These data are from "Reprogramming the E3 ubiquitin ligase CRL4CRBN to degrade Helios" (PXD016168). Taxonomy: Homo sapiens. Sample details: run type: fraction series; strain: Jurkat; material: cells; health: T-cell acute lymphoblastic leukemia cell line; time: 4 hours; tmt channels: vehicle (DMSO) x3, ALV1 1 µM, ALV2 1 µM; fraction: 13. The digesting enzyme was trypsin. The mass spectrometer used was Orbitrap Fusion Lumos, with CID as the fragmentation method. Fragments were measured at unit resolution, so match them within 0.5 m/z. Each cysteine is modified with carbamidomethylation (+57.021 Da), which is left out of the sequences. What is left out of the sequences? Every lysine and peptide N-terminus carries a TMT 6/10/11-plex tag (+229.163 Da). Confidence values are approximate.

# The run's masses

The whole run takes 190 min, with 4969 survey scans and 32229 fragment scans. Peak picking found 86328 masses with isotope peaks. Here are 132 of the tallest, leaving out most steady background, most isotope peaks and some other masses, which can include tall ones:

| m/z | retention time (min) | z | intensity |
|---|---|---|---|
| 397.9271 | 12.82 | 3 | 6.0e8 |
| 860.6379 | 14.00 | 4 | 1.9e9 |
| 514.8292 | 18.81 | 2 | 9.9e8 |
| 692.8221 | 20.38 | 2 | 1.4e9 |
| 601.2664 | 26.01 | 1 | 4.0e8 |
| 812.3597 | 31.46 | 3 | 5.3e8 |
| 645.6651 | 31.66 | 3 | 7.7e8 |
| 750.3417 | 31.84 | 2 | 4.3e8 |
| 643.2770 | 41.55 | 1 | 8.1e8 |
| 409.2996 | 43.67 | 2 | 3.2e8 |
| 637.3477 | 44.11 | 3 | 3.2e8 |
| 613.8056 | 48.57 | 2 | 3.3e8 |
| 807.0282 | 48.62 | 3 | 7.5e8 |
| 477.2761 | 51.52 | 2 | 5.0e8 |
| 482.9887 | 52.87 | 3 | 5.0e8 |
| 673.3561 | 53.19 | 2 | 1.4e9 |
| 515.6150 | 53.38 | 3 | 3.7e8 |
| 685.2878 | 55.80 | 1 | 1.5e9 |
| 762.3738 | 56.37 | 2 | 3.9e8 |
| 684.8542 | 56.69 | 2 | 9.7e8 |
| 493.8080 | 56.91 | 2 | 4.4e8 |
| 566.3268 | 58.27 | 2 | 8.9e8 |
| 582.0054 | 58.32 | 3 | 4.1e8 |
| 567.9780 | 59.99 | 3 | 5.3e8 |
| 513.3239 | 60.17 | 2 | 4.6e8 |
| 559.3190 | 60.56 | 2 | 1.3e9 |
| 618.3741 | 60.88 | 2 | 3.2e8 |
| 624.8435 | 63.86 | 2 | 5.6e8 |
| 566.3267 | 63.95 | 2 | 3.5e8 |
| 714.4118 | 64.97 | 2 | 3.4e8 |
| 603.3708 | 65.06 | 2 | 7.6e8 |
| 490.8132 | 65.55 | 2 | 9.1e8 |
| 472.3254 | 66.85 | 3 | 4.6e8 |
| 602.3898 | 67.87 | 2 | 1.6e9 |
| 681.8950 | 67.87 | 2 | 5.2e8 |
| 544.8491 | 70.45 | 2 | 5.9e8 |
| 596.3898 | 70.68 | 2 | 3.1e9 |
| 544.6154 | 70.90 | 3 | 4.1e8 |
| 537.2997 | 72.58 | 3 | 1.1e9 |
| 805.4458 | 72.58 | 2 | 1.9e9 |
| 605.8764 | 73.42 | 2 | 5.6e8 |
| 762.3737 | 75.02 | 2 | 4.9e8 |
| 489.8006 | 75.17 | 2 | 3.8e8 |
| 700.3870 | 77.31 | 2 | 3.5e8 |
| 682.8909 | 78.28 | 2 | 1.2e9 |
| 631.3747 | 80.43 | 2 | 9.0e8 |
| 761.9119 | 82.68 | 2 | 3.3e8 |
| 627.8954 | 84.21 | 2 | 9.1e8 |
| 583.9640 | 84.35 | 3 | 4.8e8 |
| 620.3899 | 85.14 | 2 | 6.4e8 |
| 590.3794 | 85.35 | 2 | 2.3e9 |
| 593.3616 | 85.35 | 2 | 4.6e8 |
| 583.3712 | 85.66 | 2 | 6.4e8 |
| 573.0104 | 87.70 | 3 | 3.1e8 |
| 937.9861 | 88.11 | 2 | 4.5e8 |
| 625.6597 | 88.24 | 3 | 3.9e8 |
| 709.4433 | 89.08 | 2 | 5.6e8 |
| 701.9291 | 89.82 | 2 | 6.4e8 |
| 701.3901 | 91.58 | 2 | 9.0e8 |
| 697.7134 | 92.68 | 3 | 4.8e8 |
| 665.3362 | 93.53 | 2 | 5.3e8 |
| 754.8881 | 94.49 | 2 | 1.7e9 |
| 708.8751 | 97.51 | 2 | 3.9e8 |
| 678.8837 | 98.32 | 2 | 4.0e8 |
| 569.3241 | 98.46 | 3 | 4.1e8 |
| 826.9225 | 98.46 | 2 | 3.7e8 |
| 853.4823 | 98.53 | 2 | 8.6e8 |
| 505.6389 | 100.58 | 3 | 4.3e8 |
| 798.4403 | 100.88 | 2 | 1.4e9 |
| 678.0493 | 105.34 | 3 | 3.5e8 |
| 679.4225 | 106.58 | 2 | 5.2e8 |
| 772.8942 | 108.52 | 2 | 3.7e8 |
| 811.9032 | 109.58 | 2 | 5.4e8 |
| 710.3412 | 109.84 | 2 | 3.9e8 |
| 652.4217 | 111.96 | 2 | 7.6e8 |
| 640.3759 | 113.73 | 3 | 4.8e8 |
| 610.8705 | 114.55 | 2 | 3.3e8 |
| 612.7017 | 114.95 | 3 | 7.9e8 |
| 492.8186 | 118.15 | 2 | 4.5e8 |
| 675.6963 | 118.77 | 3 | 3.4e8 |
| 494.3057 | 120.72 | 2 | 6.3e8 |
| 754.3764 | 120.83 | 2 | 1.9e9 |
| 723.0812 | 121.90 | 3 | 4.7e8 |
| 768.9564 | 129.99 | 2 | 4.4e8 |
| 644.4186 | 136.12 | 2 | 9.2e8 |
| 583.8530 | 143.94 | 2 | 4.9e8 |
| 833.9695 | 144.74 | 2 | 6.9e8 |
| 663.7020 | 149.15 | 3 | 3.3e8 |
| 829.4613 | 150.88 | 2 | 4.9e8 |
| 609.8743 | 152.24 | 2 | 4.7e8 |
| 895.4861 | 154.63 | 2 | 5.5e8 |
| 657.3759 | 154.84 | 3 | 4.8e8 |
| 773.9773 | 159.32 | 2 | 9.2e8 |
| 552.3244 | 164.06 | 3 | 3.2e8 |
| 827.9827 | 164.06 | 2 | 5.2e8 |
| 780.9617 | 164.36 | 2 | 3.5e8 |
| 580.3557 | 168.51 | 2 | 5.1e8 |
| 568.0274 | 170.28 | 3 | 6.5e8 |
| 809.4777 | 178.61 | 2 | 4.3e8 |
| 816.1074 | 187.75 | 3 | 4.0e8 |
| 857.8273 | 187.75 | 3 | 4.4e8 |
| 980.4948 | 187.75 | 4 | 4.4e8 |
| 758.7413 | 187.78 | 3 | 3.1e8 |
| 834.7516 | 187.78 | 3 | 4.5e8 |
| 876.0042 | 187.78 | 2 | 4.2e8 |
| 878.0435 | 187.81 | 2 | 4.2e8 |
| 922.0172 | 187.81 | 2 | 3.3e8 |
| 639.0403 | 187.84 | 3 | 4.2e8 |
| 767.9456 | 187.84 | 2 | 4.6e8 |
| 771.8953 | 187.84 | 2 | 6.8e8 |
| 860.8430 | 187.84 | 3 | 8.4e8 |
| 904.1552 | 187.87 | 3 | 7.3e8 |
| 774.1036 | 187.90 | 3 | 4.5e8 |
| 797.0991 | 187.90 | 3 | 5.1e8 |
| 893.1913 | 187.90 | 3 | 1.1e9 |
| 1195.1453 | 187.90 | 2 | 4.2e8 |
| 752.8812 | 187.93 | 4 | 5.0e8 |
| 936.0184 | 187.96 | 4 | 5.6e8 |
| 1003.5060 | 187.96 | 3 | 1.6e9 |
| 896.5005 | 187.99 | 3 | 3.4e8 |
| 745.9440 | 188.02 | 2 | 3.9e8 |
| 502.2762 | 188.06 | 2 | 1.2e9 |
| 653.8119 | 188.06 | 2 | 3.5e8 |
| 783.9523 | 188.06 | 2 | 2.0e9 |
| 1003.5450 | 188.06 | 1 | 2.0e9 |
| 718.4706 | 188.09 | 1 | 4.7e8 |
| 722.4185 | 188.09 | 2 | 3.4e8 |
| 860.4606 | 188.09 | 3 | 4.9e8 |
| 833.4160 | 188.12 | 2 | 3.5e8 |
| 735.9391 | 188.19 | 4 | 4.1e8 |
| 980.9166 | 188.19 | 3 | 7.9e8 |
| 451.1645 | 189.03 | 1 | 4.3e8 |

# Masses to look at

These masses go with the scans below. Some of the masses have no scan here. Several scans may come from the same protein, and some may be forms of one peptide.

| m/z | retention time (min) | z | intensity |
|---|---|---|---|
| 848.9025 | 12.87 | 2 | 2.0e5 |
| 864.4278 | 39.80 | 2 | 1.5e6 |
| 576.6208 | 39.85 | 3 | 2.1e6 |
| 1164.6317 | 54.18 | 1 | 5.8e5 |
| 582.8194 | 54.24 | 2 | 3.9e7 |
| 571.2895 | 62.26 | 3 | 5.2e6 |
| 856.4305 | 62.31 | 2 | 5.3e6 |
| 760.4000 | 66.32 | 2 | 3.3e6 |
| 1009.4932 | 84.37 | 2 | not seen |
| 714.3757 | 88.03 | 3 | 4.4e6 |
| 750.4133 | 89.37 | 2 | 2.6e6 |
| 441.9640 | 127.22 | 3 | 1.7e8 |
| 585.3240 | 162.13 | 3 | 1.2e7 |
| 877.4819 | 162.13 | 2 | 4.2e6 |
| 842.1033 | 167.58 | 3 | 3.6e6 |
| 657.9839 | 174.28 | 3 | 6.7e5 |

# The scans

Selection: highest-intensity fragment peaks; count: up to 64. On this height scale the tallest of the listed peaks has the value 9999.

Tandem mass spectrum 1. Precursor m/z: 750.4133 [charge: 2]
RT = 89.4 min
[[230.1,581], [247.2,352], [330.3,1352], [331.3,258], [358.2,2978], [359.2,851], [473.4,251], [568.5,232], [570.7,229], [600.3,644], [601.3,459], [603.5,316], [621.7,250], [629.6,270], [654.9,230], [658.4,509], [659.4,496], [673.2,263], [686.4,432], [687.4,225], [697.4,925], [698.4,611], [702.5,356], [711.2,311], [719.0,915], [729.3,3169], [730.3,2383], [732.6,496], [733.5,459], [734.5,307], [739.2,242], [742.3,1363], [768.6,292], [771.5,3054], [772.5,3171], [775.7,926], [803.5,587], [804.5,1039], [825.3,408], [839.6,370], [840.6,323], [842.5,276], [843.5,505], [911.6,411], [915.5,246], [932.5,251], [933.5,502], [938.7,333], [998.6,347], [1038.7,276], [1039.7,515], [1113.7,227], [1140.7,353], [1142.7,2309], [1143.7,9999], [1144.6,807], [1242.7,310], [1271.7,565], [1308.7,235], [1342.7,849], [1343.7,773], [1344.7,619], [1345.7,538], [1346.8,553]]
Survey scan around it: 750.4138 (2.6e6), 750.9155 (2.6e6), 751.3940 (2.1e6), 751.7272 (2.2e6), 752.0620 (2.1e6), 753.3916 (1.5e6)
Matched peaks:
803.5	y7
932.5	y8 +E
1142.7	y10 +PL
358.2	b1 +Q
568.5	b3 +PL
697.4	b4 +E
768.6	b5 +A
839.6	b6 +A
1038.7	b8 +AQ
915.5	y8-NH3
1308.7	b10-NH3
330.3	a1
742.3	parent-NH3++
359.2	b1 13C
Peptide candidates:
1. QPLEAAAQTWR, secure
From: General transcription factor 3C polypeptide 5 (GTF3C5, Q9Y5Q8)

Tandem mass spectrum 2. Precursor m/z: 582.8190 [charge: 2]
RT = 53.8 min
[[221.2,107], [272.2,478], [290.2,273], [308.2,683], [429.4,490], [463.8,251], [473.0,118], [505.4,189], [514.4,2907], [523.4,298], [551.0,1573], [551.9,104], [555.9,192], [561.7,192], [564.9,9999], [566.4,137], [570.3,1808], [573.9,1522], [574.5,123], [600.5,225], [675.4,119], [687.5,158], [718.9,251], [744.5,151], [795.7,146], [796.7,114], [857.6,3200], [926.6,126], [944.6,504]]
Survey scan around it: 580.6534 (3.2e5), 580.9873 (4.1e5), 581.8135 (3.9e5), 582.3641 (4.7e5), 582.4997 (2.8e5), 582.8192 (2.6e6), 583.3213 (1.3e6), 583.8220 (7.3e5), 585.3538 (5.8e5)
Matched peaks:
221.2	y2 +TT
308.2	y3 +S
600.5	b3 +QEL
687.5	b4 +S
744.5	b5 +G
857.6	b6 +I
944.6	b7 +S
290.2	y3-H2O
926.6	b7-H2O
573.9	parent-H2O++
Peptide candidates:
1. QELSGISTT, secure
From: Ena/VASP-like protein (EVL, Q9UI08)

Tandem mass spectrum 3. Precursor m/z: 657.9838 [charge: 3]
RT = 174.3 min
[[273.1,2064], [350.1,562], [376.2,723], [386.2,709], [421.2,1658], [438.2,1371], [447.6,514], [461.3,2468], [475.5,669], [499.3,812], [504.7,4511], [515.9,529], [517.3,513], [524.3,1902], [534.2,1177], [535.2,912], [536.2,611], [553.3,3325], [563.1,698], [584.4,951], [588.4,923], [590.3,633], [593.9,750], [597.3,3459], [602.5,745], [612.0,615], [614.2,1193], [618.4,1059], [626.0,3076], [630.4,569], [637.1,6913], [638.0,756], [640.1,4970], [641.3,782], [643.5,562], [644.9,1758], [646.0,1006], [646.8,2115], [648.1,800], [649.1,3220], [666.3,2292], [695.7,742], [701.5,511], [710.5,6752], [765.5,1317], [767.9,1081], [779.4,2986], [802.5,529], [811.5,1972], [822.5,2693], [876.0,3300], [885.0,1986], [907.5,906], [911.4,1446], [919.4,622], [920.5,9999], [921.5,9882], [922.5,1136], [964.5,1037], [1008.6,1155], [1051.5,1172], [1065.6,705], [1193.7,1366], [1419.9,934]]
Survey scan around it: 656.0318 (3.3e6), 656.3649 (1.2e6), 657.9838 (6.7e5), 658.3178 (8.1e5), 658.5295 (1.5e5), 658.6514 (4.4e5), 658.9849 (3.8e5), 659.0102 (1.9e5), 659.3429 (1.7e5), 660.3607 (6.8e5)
Matched peaks:
438.2	y4
553.3	y5 +D
666.3	y6 +I
779.4	y7 +L
907.5	y8 +Q
964.5	y9 +G
1051.5	y10 +S
618.4	b3 +LCD
765.5	b4 +F
822.5	b5 +G
461.3	b6++ +V
1008.6	b7 +S
1065.6	b8 +G
1193.7	b9 +Q
597.3	b9++
1419.9	b11 +LI
710.5	b11++
767.9	b12++ +D
811.5	b13++ +S
885.0	b14++ +M(ox)
920.5	b15++ +A
421.2	y4-NH3
517.3	y10-H2O++
524.3	b8-H2O++
588.4	b9-H2O++
644.9	b10-H2O++
701.5	b11-H2O++
802.5	b13-H2O++
876.0	b14-H2O++
911.4	b15-H2O++
475.5	a2
Peptide candidates:
1. LCDFGVSGQLIDSM(ox)AN, secure
From: Dual specificity mitogen-activated protein kinase kinase 1 (MAP2K1, Q02750) (or a close relative)

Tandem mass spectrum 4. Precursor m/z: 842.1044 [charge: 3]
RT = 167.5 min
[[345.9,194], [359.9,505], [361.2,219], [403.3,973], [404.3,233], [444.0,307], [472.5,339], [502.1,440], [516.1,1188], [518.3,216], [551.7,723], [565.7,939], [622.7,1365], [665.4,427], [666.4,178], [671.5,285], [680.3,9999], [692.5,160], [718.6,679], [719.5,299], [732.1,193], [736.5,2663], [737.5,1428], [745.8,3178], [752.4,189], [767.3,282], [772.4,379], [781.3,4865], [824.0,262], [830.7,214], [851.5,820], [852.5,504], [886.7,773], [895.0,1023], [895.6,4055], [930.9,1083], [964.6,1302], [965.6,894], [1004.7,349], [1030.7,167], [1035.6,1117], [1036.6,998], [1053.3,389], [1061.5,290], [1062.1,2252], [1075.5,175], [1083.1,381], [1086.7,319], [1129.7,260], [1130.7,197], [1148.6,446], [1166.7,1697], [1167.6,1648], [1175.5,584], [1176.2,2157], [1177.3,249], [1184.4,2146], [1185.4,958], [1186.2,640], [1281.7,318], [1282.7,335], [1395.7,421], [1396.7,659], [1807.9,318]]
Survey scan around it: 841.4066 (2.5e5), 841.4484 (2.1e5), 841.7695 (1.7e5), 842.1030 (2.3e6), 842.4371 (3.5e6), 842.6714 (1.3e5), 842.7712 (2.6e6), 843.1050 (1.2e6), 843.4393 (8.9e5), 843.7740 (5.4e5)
Matched peaks:
403.3	y3 +LDR
665.4	y5 +FD
736.5	y6 +A
851.5	y7 +D
964.6	y8 +L
1035.6	y9 +A
1166.7	y10 +M
1281.7	y11 +D
1395.7	y12 +N
361.2	b1 +M
718.6	b2 +K
886.7	b4 +PA
444.0	b4++
472.5	b5++ +G
1030.7	b6 +S
516.1	b6++
1129.7	b7 +V
565.7	b7++
622.7	b8++ +N
680.3	b9++ +D
745.8	b10++ +M
781.3	b11++ +A
930.9	b14++ +LDA
1061.5	b16++ +FD
1175.5	b18++ +LD
1148.6	y10-H2O
895.0	b13++ or y17-H2O++
404.3	y3 13C
666.4	y5 13C
719.5	b2 13C
737.5	y6 13C
852.5	y7 13C
965.6	y8 13C
1130.7	b7 13C
Peptide candidates:
1. MKPAGSVNDMALDAFDLDR, secure
From: Ena/VASP-like protein (EVL, Q9UI08)

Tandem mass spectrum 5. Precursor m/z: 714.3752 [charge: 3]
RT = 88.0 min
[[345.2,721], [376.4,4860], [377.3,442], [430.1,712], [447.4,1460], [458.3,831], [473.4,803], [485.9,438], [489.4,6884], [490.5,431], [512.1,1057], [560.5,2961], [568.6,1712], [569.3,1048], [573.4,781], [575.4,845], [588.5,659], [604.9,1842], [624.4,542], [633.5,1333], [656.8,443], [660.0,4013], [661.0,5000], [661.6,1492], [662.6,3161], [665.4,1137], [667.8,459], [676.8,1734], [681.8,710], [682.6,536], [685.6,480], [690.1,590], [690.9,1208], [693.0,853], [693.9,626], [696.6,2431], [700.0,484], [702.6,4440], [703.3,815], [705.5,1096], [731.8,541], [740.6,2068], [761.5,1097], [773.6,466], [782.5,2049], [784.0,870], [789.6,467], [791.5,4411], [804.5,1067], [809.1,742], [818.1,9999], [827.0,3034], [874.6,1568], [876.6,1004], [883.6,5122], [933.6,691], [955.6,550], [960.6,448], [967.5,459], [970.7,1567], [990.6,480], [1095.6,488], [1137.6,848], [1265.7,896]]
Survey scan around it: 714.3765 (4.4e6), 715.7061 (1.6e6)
Matched peaks:
376.4	y1 +K
489.4	y2 +I
560.5	y3 +A
661.6	y4 +T
789.6	y5 +Q
604.9	y9++
690.9	y11++ +N(deam)G
345.2	b1 +D
573.4	b3 +DL
761.5	b5 +ST
933.6	b7 +N(deam)G
990.6	b8 +G
1137.6	b9 +F
676.8	b11++ +QS
791.5	b13++ +QT
827.0	b14++ +A
883.6	b15++ +I
667.8	b11-H2O++
782.5	b13-H2O++
818.1	b14-H2O++
874.6	b15-H2O++
633.5	y10++ or b10++
876.6	y6 or b6
1265.7	y10 or b10
377.3	y1 13C
490.5	y2 13C
Peptide candidates:
1. DDLSTN(deam)GGFQSQTAIK, probable
From: Dedicator of cytokinesis protein 10 (DOCK10, Q96BY6)

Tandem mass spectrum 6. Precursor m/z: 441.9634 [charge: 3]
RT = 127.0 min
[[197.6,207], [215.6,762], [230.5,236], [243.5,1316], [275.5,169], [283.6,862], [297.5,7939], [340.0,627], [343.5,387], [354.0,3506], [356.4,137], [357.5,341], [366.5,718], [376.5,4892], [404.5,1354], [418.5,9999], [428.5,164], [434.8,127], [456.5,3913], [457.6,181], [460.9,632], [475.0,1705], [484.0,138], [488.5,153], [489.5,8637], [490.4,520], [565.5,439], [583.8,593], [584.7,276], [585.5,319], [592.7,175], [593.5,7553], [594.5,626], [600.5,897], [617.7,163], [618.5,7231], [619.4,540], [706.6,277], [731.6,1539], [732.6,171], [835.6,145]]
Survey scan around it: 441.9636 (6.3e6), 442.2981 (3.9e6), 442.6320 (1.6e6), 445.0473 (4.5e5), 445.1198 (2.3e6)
Matched peaks:
376.5	y1 +K
489.5	y2 +I
618.5	y3 +E
731.6	y4 +L
366.5	y4++
343.5	b1 +L
456.5	b2 +I
593.5	b3 +H
297.5	b3++
706.6	b4 +L
354.0	b4++
418.5	b5++ +E
475.0	b6++ +I
600.5	y3-H2O
357.5	y4-H2O++
565.5	a3
457.6	b2 13C
490.4	y2 13C
594.5	b3 13C
619.4	y3 13C
732.6	y4 13C
Peptide candidates:
1. LIHLEIK, probable
From: Dual specificity mitogen-activated protein kinase kinase 1 (MAP2K1, Q02750) (or a close relative)

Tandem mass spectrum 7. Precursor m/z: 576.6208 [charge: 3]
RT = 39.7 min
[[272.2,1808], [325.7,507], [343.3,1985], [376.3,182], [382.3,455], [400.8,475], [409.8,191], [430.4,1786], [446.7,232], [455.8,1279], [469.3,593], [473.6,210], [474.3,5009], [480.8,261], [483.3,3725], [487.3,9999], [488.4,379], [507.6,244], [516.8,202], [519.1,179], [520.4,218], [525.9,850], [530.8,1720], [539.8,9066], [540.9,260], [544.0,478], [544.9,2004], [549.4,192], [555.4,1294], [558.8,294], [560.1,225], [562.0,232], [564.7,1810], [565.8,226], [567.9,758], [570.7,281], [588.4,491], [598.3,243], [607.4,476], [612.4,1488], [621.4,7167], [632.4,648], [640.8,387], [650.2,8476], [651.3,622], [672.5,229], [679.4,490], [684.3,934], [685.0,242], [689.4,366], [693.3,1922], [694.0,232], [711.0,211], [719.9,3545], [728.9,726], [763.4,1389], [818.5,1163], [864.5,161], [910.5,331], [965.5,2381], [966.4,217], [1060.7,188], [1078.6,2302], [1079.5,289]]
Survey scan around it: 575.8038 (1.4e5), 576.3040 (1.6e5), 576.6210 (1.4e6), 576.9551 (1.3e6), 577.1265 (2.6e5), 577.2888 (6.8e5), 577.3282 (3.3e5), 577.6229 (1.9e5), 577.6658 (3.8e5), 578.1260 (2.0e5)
Matched peaks:
272.2	y2 +PR
343.3	y3 +A
430.4	y4 +S
487.3	y5 +G
325.7	y6++ +Y
763.4	y7 +L
382.3	y7++
910.5	y8 +M(ox)
455.8	y8++
520.4	y9++ +E
588.4	b3 +QTE
689.4	b4 +T
818.5	b5 +E
965.5	b6 +M(ox)
483.3	b6++
1078.6	b7 +L
539.8	b7++
621.4	b8++ +Y
693.3	b10++ +GS
728.9	b11++ +A
469.3	y5-H2O
474.3	b6-H2O++
530.8	b7-H2O++
612.4	b8-H2O++
640.8	b9-H2O++
684.3	b10-H2O++
719.9	b11-H2O++
650.2	b9++ or y6
488.4	y5 13C
966.4	b6 13C
1079.5	b7 13C
Peptide candidates:
1. QTETEM(ox)LYGSAPR, secure
From: Isoform 2 of Protein regulator of cytokinesis 1 (PRC1, O43663-2) (or a close relative)

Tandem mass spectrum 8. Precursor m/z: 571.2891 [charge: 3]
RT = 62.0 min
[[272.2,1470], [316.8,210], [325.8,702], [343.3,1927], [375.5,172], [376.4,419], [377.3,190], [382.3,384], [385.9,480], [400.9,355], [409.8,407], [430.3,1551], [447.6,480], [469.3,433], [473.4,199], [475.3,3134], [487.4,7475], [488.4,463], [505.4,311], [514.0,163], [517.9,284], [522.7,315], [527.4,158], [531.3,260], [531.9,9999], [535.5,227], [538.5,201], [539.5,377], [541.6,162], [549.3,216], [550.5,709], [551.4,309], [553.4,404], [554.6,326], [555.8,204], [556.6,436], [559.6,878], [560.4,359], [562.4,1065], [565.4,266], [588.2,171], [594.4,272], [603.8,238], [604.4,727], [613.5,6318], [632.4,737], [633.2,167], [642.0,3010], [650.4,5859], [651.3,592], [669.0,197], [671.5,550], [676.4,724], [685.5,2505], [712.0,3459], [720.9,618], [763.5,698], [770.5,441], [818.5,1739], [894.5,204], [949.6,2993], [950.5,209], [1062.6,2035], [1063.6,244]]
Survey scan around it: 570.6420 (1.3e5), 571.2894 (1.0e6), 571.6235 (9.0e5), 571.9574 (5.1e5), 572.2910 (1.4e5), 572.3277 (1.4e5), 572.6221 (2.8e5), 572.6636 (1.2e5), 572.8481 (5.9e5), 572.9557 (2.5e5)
Relative to scan 7, the neutral mass is about 16.00 Da lighter. Shared peaks include scan 7's b5, y2, y3, y4, y5, y6++, y7 and y7++. Shifted by that mass, divided by the ion's charge: that scan's b6 to 949.6, b6++ to 475.3, b7 to 1062.6, b7++ to 531.9, b8++ to 613.5.
Matched peaks:
272.2	y2 +PR
343.3	y3 +A
430.3	y4 +S
487.4	y5 +G
650.4	y6 +Y
325.8	y6++
763.5	y7 +L
382.3	y7++
894.5	y8 +M
818.5	b5
949.6	b6 +M
475.3	b6++
1062.6	b7 +L
531.9	b7++
613.5	b8++ +Y
642.0	b9++ +G
685.5	b10++ +S
720.9	b11++ +A
469.3	y5-H2O
632.4	y6-H2O
671.5	b4-H2O
604.4	b8-H2O++
676.4	b10-H2O++
712.0	b11-H2O++
488.4	y5 13C
633.2	y6-H2O 13C
651.3	y6 13C
950.5	b6 13C
1063.6	b7 13C
Peptide candidates:
1. QTETEMLYGSAPR, secure
From: Isoform 2 of Protein regulator of cytokinesis 1 (PRC1, O43663-2) (or a close relative)

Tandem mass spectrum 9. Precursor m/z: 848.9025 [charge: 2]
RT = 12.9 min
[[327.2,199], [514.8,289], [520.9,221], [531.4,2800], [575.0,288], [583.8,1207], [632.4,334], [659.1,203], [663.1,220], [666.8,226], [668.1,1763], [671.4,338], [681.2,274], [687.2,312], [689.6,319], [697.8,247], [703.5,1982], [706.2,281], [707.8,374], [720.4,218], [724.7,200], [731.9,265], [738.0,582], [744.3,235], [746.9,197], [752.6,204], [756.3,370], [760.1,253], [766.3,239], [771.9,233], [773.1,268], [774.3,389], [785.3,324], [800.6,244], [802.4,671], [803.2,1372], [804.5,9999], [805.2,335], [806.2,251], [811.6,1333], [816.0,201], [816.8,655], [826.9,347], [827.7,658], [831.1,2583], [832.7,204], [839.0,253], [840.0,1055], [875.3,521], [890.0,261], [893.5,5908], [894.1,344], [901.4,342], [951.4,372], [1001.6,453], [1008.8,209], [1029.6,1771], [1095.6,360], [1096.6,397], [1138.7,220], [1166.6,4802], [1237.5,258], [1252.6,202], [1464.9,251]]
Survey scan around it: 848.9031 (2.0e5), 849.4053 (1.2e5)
Matched peaks:
893.5	y9
1095.6	y11 +SD
1166.6	y12 +A
1237.5	y13 +A
689.6	b5
804.5	b6 +D
901.4	b7 +P
1029.6	b8 +Q
703.5	b12++
811.6	b14++ +SE
671.4	b5-H2O
1001.6	a8
1138.7	a9
531.4	b3 or y6
583.8	y12++ or b9++
668.1	b11++ or y7
840.0	parent-H2O++
Peptide candidates:
1. TEAASDPQHPAASEG, secure
From: Synaptic vesicle membrane protein VAT-1 homolog (VAT1, Q99536)

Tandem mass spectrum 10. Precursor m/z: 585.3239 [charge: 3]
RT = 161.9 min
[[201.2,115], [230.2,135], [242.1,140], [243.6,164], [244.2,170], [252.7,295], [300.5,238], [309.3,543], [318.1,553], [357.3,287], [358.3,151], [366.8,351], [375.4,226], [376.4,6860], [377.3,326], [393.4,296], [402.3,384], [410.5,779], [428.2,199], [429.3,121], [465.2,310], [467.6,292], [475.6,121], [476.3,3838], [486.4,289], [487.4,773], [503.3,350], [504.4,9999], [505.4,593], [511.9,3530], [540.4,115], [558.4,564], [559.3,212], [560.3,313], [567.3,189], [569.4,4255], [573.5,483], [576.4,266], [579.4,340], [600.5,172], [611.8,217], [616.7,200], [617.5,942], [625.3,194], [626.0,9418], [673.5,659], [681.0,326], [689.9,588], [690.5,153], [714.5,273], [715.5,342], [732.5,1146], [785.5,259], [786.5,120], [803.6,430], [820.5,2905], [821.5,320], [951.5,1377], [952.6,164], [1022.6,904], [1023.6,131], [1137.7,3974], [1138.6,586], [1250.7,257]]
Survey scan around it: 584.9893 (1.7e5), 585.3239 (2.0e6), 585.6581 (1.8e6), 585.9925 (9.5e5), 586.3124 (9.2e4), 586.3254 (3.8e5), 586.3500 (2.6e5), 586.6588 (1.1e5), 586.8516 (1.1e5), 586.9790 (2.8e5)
Matched peaks:
376.4	y1 +K
504.4	y2 +Q
252.7	y2++
617.5	y3 +L
309.3	y3++
732.5	y4 +D
366.8	y4++
803.6	y5 +A
558.4	b3 +QSI
673.5	b4 +D
820.5	b5 +F
951.5	b6 +M
476.3	b6++
1022.6	b7 +A
511.9	b7++
1137.7	b8 +D
569.4	b8++
1250.7	b9 +L
626.0	b9++
486.4	y2-H2O
487.4	y2-NH3
714.5	y4-H2O
715.5	y4-NH3
785.5	y5-H2O
393.4	y5-H2O++
560.3	b8-H2O++
681.0	b10-H2O++
377.3	y1 13C
505.4	y2 13C
559.3	b3 13C
786.5	y5-H2O 13C
821.5	b5 13C
952.6	b6 13C
1023.6	b7 13C
1138.6	b8 13C
Peptide candidates:
1. QSIDFMADLQK, secure
From: Bromodomain-containing protein 7 (BRD7, Q9NPI1)

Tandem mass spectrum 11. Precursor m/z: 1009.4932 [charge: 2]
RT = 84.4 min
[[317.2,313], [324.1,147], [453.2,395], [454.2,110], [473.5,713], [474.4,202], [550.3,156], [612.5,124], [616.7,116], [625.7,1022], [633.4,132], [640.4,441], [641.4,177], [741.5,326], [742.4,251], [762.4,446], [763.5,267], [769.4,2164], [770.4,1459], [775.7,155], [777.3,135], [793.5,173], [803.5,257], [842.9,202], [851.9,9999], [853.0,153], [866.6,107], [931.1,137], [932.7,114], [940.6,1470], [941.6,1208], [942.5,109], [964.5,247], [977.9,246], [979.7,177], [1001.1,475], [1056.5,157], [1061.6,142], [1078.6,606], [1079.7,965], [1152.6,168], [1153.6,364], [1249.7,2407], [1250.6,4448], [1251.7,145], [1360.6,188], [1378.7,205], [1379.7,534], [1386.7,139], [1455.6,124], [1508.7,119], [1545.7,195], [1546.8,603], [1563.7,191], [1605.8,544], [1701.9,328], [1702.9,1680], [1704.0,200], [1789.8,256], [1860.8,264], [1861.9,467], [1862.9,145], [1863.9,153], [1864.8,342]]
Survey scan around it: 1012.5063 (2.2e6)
Matched peaks:
473.5	y2 +PK
633.4	y3 +C
940.6	y5 +FC
1249.7	y8 +PPD
625.7	y8++
1378.7	y9 +E
1701.9	y12 +PPE
851.9	y12++
317.2	b1 +S
640.4	b4 +PPE
769.4	b5 +E
1078.6	b8 +PPD
741.5	a5
474.4	y2 13C
641.4	b4 13C
Peptide candidates:
1. SPPEEPPDFCCPK, secure
From: NF-kappa-B essential modulator (IKBKG, Q9Y6K9)

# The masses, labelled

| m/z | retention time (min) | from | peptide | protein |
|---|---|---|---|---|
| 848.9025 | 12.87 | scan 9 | TEAASDPQHPAASEG | VAT1 |
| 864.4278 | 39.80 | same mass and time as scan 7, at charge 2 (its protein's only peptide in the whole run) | QTETEM(ox)LYGSAPR | PRC1 (or a close relative) (rests on one peptide) |
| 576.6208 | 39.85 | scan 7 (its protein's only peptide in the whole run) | QTETEM(ox)LYGSAPR | PRC1 (or a close relative) (rests on one peptide) |
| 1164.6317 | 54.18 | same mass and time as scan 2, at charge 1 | QELSGISTT | EVL |
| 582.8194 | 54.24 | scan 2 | QELSGISTT | EVL |
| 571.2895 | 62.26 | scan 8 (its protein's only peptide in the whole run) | QTETEMLYGSAPR | PRC1 (or a close relative) (rests on one peptide) |
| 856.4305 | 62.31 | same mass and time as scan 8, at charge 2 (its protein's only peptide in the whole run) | QTETEMLYGSAPR | PRC1 (or a close relative) (rests on one peptide) |
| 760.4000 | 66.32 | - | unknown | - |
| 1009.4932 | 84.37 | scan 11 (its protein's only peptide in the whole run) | SPPEEPPDFCCPK | IKBKG (rests on one peptide) |
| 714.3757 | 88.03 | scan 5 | DDLSTN(deam)GGFQSQTAIK | DOCK10 |
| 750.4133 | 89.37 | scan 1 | QPLEAAAQTWR | GTF3C5 |
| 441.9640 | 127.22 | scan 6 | LIHLEIK | MAP2K1 (or a close relative) |
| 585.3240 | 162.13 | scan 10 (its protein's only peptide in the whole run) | QSIDFMADLQK | BRD7 (rests on one peptide) |
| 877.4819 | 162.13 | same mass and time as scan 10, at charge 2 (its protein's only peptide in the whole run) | QSIDFMADLQK | BRD7 (rests on one peptide) |
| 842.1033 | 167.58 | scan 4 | MKPAGSVNDMALDAFDLDR | EVL |
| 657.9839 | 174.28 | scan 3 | LCDFGVSGQLIDSM(ox)AN | MAP2K1 (or a close relative) |

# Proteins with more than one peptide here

- Scans 2 and 4: 2 peptides of Ena/VASP-like protein (EVL, Q9UI08). These scans cover residues 364-382 and 408-416 of its 416 residues.
- Scans 3 and 6: 2 peptides of Dual specificity mitogen-activated protein kinase kinase 1 (MAP2K1, Q02750). These scans cover residues 98-104 and 206-221 of its 393 residues. Each could also come from a close relative.